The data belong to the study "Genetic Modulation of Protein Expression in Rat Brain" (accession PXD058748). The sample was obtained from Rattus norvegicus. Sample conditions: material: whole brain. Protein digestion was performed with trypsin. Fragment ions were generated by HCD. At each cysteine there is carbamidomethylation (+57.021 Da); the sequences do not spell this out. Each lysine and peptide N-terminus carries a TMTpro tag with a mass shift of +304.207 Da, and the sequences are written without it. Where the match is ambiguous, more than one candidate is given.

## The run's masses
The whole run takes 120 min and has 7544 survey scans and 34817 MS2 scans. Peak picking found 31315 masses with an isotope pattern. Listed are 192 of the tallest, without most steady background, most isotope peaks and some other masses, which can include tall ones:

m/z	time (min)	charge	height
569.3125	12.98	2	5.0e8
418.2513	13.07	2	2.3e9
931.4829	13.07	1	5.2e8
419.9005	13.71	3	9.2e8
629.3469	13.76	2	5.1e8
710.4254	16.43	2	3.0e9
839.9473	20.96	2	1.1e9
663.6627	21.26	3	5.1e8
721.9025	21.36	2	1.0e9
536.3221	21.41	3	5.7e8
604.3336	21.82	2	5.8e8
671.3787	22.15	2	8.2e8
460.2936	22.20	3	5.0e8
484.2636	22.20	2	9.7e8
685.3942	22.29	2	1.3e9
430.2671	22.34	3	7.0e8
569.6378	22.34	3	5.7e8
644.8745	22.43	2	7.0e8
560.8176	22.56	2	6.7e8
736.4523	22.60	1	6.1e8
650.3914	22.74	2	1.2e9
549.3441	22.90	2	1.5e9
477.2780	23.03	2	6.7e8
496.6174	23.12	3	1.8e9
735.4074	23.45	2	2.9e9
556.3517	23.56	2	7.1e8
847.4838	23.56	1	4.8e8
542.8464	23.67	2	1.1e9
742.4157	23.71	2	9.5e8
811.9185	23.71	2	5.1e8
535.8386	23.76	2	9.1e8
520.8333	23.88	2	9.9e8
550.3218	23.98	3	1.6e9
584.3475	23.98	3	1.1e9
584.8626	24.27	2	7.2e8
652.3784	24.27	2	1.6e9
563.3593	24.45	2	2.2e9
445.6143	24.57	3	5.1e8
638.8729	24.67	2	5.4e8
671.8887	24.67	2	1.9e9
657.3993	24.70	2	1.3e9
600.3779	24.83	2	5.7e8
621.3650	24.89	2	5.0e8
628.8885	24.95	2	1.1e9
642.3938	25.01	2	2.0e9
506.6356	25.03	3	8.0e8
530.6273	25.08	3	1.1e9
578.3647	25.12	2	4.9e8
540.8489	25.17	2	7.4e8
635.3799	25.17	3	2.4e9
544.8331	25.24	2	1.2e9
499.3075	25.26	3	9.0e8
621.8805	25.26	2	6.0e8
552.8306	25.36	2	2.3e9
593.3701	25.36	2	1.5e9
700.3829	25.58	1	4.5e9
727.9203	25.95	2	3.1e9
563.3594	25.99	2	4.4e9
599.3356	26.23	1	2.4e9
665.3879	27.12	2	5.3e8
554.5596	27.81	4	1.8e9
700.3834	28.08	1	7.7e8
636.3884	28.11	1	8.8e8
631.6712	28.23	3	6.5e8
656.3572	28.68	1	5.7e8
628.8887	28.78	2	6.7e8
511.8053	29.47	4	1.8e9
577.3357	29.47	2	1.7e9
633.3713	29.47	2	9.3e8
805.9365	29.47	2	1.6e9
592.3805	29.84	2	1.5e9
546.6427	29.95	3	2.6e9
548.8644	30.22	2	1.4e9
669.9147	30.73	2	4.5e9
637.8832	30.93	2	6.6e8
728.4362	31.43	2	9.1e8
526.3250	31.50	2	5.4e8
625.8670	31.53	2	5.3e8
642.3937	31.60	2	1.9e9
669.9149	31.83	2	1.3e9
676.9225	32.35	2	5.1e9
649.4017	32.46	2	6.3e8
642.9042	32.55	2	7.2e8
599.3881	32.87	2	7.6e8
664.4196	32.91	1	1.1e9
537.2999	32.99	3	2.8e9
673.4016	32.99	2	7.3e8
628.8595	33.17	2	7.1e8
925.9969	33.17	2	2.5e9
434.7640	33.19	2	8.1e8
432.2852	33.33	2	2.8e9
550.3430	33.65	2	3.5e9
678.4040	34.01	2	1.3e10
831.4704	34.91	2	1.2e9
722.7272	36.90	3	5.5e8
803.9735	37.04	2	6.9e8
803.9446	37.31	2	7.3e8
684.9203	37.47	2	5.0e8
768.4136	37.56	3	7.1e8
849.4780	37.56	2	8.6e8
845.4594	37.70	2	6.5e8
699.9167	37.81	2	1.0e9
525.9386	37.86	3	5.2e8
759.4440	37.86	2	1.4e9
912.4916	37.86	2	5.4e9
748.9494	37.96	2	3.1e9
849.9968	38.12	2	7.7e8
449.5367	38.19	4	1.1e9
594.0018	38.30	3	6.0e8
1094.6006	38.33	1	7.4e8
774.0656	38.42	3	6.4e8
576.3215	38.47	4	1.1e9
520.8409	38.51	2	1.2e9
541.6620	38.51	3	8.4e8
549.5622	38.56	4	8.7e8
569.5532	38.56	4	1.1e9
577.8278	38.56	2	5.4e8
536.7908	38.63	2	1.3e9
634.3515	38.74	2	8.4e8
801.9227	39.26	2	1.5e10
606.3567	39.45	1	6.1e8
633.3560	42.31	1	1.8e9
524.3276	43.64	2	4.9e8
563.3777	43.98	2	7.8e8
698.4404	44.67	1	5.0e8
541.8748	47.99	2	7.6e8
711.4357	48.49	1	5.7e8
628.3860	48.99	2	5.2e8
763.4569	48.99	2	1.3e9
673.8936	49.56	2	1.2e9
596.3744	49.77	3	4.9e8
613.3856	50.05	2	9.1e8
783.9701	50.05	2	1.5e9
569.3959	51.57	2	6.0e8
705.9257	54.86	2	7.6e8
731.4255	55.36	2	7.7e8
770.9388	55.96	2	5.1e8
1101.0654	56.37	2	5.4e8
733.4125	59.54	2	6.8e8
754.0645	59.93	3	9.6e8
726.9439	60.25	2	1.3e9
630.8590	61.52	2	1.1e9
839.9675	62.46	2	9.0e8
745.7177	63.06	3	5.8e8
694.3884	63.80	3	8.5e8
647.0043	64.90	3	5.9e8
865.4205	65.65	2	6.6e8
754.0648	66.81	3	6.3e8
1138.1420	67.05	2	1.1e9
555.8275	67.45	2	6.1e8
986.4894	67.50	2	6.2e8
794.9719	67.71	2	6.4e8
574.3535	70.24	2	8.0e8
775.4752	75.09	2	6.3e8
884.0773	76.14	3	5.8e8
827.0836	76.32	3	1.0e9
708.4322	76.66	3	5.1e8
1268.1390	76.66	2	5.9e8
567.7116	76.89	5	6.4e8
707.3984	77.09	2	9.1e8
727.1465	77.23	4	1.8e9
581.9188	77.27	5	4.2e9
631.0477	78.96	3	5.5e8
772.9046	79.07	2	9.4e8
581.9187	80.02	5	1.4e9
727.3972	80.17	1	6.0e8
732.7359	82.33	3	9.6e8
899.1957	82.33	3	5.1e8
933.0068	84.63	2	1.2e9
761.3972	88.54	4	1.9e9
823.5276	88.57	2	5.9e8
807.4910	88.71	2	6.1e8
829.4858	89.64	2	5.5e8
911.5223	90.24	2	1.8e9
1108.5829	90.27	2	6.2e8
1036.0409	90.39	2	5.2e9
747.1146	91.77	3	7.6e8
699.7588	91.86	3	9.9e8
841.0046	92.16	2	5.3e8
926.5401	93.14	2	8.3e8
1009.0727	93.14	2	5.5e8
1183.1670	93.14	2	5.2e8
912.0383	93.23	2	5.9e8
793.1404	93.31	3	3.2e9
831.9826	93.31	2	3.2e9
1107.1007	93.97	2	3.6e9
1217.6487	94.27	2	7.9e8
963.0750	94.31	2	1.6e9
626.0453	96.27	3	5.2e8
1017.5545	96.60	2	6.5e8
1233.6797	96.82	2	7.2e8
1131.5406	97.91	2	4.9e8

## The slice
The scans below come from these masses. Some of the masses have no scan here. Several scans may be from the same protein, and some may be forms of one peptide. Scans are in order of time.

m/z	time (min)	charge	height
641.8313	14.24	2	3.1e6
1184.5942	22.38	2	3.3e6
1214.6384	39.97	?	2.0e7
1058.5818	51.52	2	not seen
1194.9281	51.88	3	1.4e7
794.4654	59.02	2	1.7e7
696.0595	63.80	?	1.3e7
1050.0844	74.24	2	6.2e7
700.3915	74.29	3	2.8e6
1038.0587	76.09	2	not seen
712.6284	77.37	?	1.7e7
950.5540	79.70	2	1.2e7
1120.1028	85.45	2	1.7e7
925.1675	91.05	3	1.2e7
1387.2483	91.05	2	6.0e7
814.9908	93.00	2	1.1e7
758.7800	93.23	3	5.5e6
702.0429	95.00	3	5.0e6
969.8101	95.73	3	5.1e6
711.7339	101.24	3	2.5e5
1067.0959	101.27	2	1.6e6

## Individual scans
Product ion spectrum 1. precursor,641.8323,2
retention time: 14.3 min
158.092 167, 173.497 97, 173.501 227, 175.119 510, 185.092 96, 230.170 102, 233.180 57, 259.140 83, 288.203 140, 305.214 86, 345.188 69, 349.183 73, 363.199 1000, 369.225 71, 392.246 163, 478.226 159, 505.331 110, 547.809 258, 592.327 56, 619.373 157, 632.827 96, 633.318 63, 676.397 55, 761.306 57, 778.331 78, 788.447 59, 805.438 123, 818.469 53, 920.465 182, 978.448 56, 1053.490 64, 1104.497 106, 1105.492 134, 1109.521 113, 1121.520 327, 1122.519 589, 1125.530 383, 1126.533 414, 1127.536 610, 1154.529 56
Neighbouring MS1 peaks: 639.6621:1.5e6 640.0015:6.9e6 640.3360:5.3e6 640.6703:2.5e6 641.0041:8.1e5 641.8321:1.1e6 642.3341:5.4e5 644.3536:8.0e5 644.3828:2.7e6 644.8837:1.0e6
Interpreted peaks: [(175.119, "y1"), (363.199, "y3"), (478.226, "y4"), (778.331, "y7"), (392.246, "b1"), (505.331, "b2"), (619.373, "b3"), (676.397, "b4"), (805.438, "b5"), (920.465, "b6"), (158.092, "y1-NH3"), (259.140, "y2-NH3"), (345.188, "y3-H2O"), (761.306, "y7-NH3"), (632.827, "prec-H2O 2+"), (633.318, "prec-NH3 2+"), (305.214, "intact tag")]
Call: SLNGEDSTR
Certainty: very strong
From: Ring finger protein 115 (Rnf115, D3ZB96)

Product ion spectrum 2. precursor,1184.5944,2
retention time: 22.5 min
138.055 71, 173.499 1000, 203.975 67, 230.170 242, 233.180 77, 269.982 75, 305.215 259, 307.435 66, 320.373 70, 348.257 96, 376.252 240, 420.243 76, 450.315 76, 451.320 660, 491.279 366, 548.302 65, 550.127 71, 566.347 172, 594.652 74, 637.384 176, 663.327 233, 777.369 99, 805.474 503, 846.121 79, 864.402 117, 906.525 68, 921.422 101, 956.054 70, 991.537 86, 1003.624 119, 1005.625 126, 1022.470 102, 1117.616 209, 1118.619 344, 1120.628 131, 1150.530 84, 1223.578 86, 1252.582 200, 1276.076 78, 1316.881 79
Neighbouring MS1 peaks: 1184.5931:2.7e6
Interpreted peaks: [(451.320, "y1"), (566.347, "y2"), (637.384, "y3"), (805.474, "y5"), (906.525, "y6"), (1117.616, "y9"), (376.252, "b1"), (491.279, "b2"), (548.302, "b3"), (663.327, "b4"), (777.369, "b5"), (864.402, "b6"), (921.422, "b7"), (1022.470, "b8"), (1150.530, "b10"), (348.257, "a1"), (305.215, "intact tag")]
Call: ADGDNSGTAGTPGGTPAADK
Certainty: very strong
From: SWI/SNF-related matrix-associated actin-dependent regulator of chromatin subfamily D member 2 (Smarcd2, O54772)

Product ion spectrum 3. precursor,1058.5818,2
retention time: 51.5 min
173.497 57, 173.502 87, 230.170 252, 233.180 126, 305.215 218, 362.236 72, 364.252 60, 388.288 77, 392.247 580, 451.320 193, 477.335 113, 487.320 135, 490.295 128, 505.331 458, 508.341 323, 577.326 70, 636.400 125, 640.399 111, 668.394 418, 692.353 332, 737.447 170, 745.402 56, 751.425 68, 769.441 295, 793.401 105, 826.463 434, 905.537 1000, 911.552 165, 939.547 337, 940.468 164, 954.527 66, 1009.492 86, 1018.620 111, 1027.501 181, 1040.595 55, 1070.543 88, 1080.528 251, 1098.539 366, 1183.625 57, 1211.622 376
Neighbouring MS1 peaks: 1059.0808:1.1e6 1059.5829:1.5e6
Interpreted peaks: [(451.320, "y1"), (508.341, "y2"), (636.400, "y3"), (737.447, "y4"), (905.537, "y6"), (1018.620, "y7"), (362.236, "b1"), (490.295, "b2"), (577.326, "b3"), (692.353, "b4"), (793.401, "b5"), (940.468, "b6"), (1027.501, "b7"), (1098.539, "b8"), (1211.622, "b9"), (1009.492, "b7-H2O"), (1080.528, "b8-H2O"), (1070.543, "a8"), (1183.625, "a9"), (305.215, "intact tag")]
Call: GQSDTFSAIPATQGK
Certainty: very strong
From: non-specific serine/threonine protein kinase (Mast4, A0ABK0M1X8)

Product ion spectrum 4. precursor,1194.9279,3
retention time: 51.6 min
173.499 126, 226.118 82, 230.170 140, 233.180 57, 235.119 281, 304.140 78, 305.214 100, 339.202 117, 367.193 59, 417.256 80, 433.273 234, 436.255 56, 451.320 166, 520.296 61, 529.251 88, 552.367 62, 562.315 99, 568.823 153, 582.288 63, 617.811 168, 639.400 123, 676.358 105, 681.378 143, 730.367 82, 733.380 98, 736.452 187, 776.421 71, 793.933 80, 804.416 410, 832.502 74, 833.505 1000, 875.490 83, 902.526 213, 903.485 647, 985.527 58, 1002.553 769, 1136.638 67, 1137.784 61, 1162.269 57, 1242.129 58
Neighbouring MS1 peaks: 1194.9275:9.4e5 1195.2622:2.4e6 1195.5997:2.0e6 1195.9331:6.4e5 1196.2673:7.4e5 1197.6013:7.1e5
Interpreted peaks: [(433.273, "b1"), (736.452, "b3"), (833.505, "b4"), (417.256, "b4 2+"), (226.118, "internal PAG"), (339.202, "internal PAGL"), (305.214, "intact tag")]
Call: QFRPPMGGYCLEFPAGLIEDGESPEAAALR
Certainty: weak
From: ADP-sugar pyrophosphatase (Nudt5, Q6AY63), if the peptide is right

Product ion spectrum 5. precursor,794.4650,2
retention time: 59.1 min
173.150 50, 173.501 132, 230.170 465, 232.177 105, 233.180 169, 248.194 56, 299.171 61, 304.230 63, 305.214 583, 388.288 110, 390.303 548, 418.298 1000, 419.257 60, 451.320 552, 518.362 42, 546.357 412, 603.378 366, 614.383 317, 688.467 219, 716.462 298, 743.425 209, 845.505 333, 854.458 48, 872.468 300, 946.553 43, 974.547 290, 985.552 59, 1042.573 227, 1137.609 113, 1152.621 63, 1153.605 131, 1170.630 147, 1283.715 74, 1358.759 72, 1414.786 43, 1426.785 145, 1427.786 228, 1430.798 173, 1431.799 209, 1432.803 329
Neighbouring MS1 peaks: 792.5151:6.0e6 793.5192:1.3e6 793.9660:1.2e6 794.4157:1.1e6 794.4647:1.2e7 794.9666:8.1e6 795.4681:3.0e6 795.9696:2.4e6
Interpreted peaks: [(451.320, "y1"), (614.383, "y2"), (743.425, "y3"), (872.468, "y4"), (985.552, "y5"), (1042.573, "y6"), (1170.630, "y7"), (418.298, "b1"), (546.357, "b2"), (603.378, "b3"), (716.462, "b4"), (845.505, "b5"), (974.547, "b6"), (1137.609, "b7"), (854.458, "y4-H2O"), (1152.621, "y7-H2O"), (1153.605, "y7-NH3"), (390.303, "a1"), (518.362, "a2"), (688.467, "a4"), (946.553, "a6"), (299.171, "internal QGI"), (305.214, "intact tag")]
Call: IQGIEEYK
Certainty: very strong
From: Cytoplasmic dynein 1 light intermediate chain 1 (Dync1li1, Q9QXU8)

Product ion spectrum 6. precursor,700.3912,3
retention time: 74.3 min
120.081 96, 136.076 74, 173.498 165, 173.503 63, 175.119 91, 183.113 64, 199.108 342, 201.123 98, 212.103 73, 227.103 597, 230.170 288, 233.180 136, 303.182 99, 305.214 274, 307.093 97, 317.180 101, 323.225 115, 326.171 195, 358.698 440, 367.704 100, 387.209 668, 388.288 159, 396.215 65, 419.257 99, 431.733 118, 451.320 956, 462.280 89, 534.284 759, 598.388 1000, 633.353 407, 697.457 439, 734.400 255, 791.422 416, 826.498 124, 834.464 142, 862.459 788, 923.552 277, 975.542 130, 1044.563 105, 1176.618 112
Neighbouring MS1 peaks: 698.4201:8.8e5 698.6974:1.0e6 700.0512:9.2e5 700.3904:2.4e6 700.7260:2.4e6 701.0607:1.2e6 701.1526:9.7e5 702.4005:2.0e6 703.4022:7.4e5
Interpreted peaks: [(451.320, "y1"), (598.388, "y2"), (697.457, "y3"), (826.498, "y4"), (923.552, "y5"), (462.280, "y5 2+"), (419.257, "b1"), (534.284, "b2"), (633.353, "b3"), (734.400, "b4"), (791.422, "b5"), (862.459, "b6"), (975.542, "b7"), (1176.618, "b9"), (1044.563, "b8-H2O"), (834.464, "a6"), (183.113, "internal VT-H2O"), (199.108, "internal PE-CO"), (201.123, "internal VT"), (212.103, "internal NP"), (227.103, "internal PE"), (326.171, "internal PEV"), (120.081, "imm(F)"), (305.214, "intact tag")]
Call: NDVTGALSNPEVFK
Certainty: very strong
From: Ribosyldihydronicotinamide dehydrogenase [quinone] (Nqo2, Q6AY80)

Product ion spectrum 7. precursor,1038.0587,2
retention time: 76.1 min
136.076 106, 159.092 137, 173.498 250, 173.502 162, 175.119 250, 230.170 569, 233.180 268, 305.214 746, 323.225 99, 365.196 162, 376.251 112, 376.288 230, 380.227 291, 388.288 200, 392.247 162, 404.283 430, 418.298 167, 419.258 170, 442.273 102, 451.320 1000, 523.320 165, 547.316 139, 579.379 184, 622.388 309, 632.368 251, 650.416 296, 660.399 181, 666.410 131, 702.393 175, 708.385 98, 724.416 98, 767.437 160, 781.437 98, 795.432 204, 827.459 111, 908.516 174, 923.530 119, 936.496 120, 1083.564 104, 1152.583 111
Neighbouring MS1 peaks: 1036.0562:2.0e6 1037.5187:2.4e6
Interpreted peaks: [(451.320, "y1"), (579.379, "y2"), (650.416, "y3"), (923.530, "y5"), (404.283, "b1"), (632.368, "b3"), (795.432, "b4"), (908.516, "b5"), (1152.583, "b7"), (376.288, "a1"), (767.437, "a4"), (136.076, "imm(Y)"), (305.214, "intact tag")]
Call: VNNYIEDCIAQK
Certainty: very strong
From: Vacuolar protein sorting-associated protein 33A (Vps33a, Q63615)

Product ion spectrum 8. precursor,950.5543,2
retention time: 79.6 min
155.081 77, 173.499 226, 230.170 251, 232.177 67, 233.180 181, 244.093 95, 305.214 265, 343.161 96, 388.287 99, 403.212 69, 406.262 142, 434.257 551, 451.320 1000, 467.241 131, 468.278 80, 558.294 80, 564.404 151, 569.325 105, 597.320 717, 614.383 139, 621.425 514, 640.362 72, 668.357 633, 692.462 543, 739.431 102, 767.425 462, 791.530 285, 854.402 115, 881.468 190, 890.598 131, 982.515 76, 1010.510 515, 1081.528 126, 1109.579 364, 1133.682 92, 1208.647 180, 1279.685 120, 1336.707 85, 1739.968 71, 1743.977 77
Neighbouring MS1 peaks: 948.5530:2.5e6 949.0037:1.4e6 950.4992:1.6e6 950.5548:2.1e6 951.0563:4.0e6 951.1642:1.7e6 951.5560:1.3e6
Interpreted peaks: [(451.320, "y1"), (564.404, "y2"), (621.425, "y3"), (692.462, "y4"), (791.530, "y5"), (890.598, "y6"), (1133.682, "y8"), (434.257, "b1"), (597.320, "b2"), (668.357, "b3"), (767.425, "b4"), (881.468, "b5"), (1010.510, "b6"), (1109.579, "b7"), (1208.647, "b8"), (1279.685, "b9"), (1336.707, "b10"), (406.262, "a1"), (569.325, "a2"), (640.362, "a3"), (739.431, "a4"), (982.515, "a6"), (244.093, "internal NE"), (343.161, "internal VNE"), (305.214, "intact tag")]
Call: EYAVNEVVAGIK
Certainty: very strong
From: Mortality factor 4-like protein 1 (Morf4l1, Q6AYU1)

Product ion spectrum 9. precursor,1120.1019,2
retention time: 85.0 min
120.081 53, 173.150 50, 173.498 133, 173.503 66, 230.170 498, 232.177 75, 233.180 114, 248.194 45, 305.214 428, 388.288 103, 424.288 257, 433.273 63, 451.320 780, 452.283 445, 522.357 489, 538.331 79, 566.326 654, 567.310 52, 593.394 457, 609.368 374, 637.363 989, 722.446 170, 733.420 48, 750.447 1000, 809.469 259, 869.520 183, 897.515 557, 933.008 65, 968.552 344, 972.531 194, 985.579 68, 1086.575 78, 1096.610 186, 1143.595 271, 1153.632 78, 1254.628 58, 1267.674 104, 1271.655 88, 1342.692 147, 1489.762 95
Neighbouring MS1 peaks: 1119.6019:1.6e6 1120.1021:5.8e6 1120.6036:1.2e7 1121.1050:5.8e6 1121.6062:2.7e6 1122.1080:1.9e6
Interpreted peaks: [(451.320, "y1"), (522.357, "y2"), (593.394, "y3"), (809.469, "y5"), (972.531, "y6"), (1086.575, "y7"), (1143.595, "y8"), (1271.655, "y9"), (1342.692, "y10"), (1489.762, "y11"), (452.283, "b1"), (566.326, "b2"), (637.363, "b3"), (750.447, "b4"), (897.515, "b5"), (968.552, "b6"), (1096.610, "b7"), (1153.632, "b8"), (1267.674, "b9"), (1254.628, "y9-NH3"), (733.420, "b4-NH3"), (424.288, "a1"), (538.331, "a2"), (609.368, "a3"), (869.520, "a5"), (120.081, "imm(F)"), (305.214, "intact tag")]
Call: FNALFAQGNYSEAAK
Certainty: very strong
From: Clathrin heavy chain 1 (Cltc, P11442)

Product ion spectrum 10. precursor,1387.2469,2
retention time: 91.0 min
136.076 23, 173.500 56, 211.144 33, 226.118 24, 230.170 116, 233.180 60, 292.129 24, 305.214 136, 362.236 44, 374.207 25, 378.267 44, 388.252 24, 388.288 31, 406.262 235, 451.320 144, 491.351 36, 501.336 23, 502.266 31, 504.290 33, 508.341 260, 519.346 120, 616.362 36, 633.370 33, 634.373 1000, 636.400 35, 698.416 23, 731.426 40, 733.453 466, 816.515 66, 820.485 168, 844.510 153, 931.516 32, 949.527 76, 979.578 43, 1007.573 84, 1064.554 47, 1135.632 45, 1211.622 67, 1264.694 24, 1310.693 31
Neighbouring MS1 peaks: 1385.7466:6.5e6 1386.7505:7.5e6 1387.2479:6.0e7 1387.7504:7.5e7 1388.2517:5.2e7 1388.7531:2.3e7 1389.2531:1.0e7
Interpreted peaks: [(451.320, "y1"), (508.341, "y2"), (636.400, "y3"), (733.453, "y4"), (820.485, "y5"), (949.527, "y6"), (1064.554, "y7"), (1211.622, "y8"), (1310.693, "y9"), (406.262, "b1"), (519.346, "b2"), (634.373, "b3"), (731.426, "b4"), (844.510, "b5"), (1007.573, "b6"), (1135.632, "b7"), (931.516, "y6-H2O"), (501.336, "b2-H2O"), (616.362, "b3-H2O"), (378.267, "a1"), (491.351, "a2"), (816.515, "a5"), (979.578, "a6"), (211.144, "internal PL"), (226.118, "internal PQ"), (292.129, "internal YQ"), (374.207, "internal PLY"), (502.266, "internal PLYQ"), (136.076, "imm(Y)"), (305.214, "intact tag")]
Call: TLDPLYQQSLVFDESPQGK
Certainty: very strong
From: Regulating synaptic membrane exocytosis protein 1 (Rims1, Q9JIR4)

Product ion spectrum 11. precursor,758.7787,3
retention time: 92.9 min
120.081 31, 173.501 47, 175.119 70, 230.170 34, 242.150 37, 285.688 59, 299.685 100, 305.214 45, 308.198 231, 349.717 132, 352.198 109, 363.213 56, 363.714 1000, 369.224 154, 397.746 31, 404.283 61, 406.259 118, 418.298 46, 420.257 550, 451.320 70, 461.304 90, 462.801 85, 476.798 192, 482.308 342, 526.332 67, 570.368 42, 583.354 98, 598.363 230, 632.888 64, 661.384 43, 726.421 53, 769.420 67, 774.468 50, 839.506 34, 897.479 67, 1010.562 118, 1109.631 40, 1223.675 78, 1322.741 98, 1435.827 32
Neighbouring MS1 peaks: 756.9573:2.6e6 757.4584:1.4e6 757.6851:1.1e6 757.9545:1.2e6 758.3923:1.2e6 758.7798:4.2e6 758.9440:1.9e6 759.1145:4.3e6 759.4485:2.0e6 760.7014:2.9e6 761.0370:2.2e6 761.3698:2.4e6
Interpreted peaks: [(175.119, "y1"), (369.224, "y3"), (482.308, "y4"), (769.420, "y7"), (897.479, "y8"), (1010.562, "y9"), (1109.631, "y10"), (1223.675, "y11"), (1322.741, "y12"), (1435.827, "y13"), (404.283, "b1"), (461.304, "b2"), (598.363, "b3"), (299.685, "b3 2+"), (726.421, "b4"), (363.714, "b4 2+"), (839.506, "b5"), (420.257, "b5 2+"), (476.798, "b6 2+"), (526.332, "b7 2+"), (583.354, "b8 2+"), (632.888, "b9 2+"), (352.198, "y3-NH3"), (570.368, "a3"), (242.150, "internal QL"), (308.198, "internal LPP"), (305.214, "intact tag")]
Call: VGHQLIVNVLQATDLPPR
Certainty: very strong
From: Regulating synaptic membrane exocytosis protein 1 (Rims1, Q9JIR4)

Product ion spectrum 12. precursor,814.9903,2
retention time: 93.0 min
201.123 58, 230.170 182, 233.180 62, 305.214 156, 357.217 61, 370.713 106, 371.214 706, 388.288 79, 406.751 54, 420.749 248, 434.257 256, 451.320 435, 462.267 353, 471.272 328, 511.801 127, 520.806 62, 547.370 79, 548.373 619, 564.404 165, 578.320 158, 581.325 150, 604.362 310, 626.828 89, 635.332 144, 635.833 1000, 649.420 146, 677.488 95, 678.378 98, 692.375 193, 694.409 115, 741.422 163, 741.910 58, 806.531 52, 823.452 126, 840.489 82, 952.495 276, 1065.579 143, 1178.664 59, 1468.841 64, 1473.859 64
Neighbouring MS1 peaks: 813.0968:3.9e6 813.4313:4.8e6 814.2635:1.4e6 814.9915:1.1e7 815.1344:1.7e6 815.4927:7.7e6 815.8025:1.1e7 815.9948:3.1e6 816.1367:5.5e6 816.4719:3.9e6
Interpreted peaks: [(451.320, "y1"), (564.404, "y2"), (677.488, "y3"), (806.531, "y4"), (434.257, "b1"), (581.325, "b2"), (694.409, "b3"), (823.452, "b4"), (952.495, "b5"), (1065.579, "b6"), (1178.664, "b7"), (305.214, "intact tag")]
Call: EFLEEIIK
Certainty: weak
Also possible: EFLEELLK (weak)
From: FERM and PDZ domain-containing protein 4 (Frmpd3, A0A8I5ZZJ0)
Looks chimeric with: GLEHVTVDDLVAEITPK [z=3] - y2 548.373, b3 604.362, y3 649.420, b4 741.422, b5 840.489

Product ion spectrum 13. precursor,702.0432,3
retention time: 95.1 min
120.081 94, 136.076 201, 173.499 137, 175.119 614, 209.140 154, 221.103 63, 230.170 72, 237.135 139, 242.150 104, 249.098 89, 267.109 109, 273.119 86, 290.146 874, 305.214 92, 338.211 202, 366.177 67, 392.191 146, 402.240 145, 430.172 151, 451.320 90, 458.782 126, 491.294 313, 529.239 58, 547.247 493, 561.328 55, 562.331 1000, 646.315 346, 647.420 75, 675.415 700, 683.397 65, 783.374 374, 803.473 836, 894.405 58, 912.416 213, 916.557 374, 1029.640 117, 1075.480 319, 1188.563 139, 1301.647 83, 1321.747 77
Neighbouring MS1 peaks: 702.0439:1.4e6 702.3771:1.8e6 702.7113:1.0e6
Interpreted peaks: [(175.119, "y1"), (290.146, "y2"), (547.247, "y5"), (646.315, "y6"), (783.374, "y7"), (392.191, "y7 2+"), (912.416, "y8"), (1075.480, "y9"), (1188.563, "y10"), (1301.647, "y11"), (491.294, "b1"), (562.331, "b2"), (675.415, "b3"), (803.473, "b4"), (916.557, "b5"), (1029.640, "b6"), (1321.747, "b8"), (273.119, "y2-NH3"), (529.239, "y5-H2O"), (894.405, "y8-H2O"), (647.420, "a3"), (209.140, "internal HV-CO"), (237.135, "internal HV"), (242.150, "internal IQ"), (249.098, "internal EH-H2O"), (267.109, "internal EH"), (366.177, "internal EHV"), (430.172, "internal YEH"), (136.076, "imm(Y)"), (305.214, "intact tag")]
Call: WAIQLLYEHVAADDR
Certainty: very strong
From: Lanosterol synthase (Lss, P48450)

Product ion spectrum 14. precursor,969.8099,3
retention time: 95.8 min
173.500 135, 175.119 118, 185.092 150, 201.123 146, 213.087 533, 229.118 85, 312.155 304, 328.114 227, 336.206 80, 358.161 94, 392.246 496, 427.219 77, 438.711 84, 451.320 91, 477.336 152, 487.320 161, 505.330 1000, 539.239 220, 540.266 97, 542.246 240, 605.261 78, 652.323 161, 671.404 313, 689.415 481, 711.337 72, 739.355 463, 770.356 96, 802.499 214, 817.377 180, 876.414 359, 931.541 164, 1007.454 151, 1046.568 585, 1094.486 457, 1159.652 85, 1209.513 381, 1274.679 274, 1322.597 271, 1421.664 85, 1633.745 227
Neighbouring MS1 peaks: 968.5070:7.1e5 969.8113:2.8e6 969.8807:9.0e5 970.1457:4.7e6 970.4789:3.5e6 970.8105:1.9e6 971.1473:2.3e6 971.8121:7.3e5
Interpreted peaks: [(175.119, "y1"), (539.239, "y4"), (652.323, "y5"), (739.355, "y6"), (876.414, "y7"), (438.711, "y7 2+"), (1007.454, "y8"), (1094.486, "y9"), (1209.513, "y10"), (605.261, "y10 2+"), (1322.597, "y11"), (1421.664, "y12"), (711.337, "y12 2+"), (1633.745, "y14"), (817.377, "y14 2+"), (392.246, "b1"), (505.330, "b2"), (689.415, "b4"), (802.499, "b5"), (931.541, "b6"), (1046.568, "b7"), (1159.652, "b8"), (1274.679, "b9"), (487.320, "b2-H2O"), (671.404, "b4-H2O"), (477.336, "a2"), (185.092, "internal PS"), (201.123, "internal SL"), (213.087, "internal DP"), (229.118, "internal DI"), (312.155, "internal PDV"), (328.114, "internal DPD"), (358.161, "internal LED"), (427.219, "internal PSLE"), (540.266, "internal PDVLD"), (542.246, "internal PSLED")]
Call: SLPSLEDIDPDVLDSMHSLGCFR
Certainty: very strong
From: Serine/threonine-protein kinase BRSK2 (Brsk2, D3ZML2)

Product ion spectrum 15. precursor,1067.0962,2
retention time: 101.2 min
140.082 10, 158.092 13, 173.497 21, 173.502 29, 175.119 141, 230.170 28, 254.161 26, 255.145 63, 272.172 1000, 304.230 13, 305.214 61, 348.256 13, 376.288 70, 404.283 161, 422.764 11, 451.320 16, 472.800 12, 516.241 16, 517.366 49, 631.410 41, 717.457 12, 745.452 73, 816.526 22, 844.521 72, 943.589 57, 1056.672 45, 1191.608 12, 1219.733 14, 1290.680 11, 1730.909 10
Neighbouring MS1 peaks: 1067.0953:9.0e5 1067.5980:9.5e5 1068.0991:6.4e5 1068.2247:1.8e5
Interpreted peaks: [(175.119, "y1"), (272.172, "y2"), (516.241, "y4"), (404.283, "b1"), (517.366, "b2"), (631.410, "b3"), (745.452, "b4"), (844.521, "b5"), (943.589, "b6"), (1056.672, "b7"), (1219.733, "b8"), (158.092, "y1-NH3"), (254.161, "y2-H2O"), (255.145, "y2-NH3"), (376.288, "a1"), (717.457, "a4"), (816.526, "a5"), (305.214, "intact tag")]
Call: VLNNVVIYLLGDEDPR
Certainty: very strong
From: Huntingtin (Htt, P51111)

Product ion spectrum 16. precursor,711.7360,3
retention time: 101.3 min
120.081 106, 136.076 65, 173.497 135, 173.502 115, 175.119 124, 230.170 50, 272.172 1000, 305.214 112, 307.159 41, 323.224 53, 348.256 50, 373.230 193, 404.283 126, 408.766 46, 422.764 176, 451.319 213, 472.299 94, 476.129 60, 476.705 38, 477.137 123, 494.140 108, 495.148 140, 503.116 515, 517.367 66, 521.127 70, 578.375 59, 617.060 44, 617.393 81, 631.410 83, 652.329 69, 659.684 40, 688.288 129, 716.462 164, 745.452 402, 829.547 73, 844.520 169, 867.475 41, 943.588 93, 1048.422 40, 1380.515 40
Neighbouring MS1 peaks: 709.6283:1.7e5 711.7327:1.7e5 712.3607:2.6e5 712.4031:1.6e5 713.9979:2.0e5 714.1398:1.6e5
The same neutral mass as scan 15, at another charge and at about the same time. Recurring here: scan 15's b1, b2, b3, b4, b5, b6, y1 and y2.
Interpreted peaks: [(175.119, "y1"), (272.172, "y2"), (688.288, "y6"), (404.283, "b1"), (517.367, "b2"), (631.410, "b3"), (745.452, "b4"), (844.520, "b5"), (943.588, "b6"), (136.076, "imm(Y)"), (305.214, "intact tag")]
Call: VLNNVVIYLLGDEDPR
Certainty: very strong
From: Huntingtin (Htt, P51111)

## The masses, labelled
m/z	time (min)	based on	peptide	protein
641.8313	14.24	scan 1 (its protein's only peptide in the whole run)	SLNGEDSTR	Rnf115 (rests on one peptide)
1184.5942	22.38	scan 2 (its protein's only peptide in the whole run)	ADGDNSGTAGTPGGTPAADK	Smarcd2 (rests on one peptide)
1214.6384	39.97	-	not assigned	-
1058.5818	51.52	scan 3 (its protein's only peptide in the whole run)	GQSDTFSAIPATQGK	Mast4 (rests on one peptide)
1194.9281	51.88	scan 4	QFRPPMGGYCLEFPAGLIEDGESPEAAALR (uncertain)	Nudt5, if the peptide is right
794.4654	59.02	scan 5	IQGIEEYK	Dync1li1
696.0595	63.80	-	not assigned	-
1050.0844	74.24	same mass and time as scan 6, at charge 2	NDVTGALSNPEVFK	Nqo2
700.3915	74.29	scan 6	NDVTGALSNPEVFK	Nqo2
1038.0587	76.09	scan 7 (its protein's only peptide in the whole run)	VNNYIEDCIAQK	Vps33a (rests on one peptide)
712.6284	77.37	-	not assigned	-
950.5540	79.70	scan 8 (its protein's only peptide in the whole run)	EYAVNEVVAGIK	Morf4l1 (rests on one peptide)
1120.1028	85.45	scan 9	FNALFAQGNYSEAAK	Cltc
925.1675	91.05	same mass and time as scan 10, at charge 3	TLDPLYQQSLVFDESPQGK	Rims1
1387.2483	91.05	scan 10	TLDPLYQQSLVFDESPQGK	Rims1
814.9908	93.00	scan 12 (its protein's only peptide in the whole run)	EFLEEIIK (I or L uncertain)	Frmpd3 (rests on one peptide)
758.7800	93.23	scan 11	VGHQLIVNVLQATDLPPR	Rims1
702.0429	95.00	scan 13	WAIQLLYEHVAADDR	Lss
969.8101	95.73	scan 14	SLPSLEDIDPDVLDSMHSLGCFR	Brsk2
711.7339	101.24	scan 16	VLNNVVIYLLGDEDPR	Htt
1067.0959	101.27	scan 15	VLNNVVIYLLGDEDPR	Htt

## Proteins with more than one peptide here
- Scans 10 and 11: 2 peptides of Regulating synaptic membrane exocytosis protein 1 (Rims1, Q9JIR4). These scans cover residues 769-786 and 1522-1540 of its 1615 residues.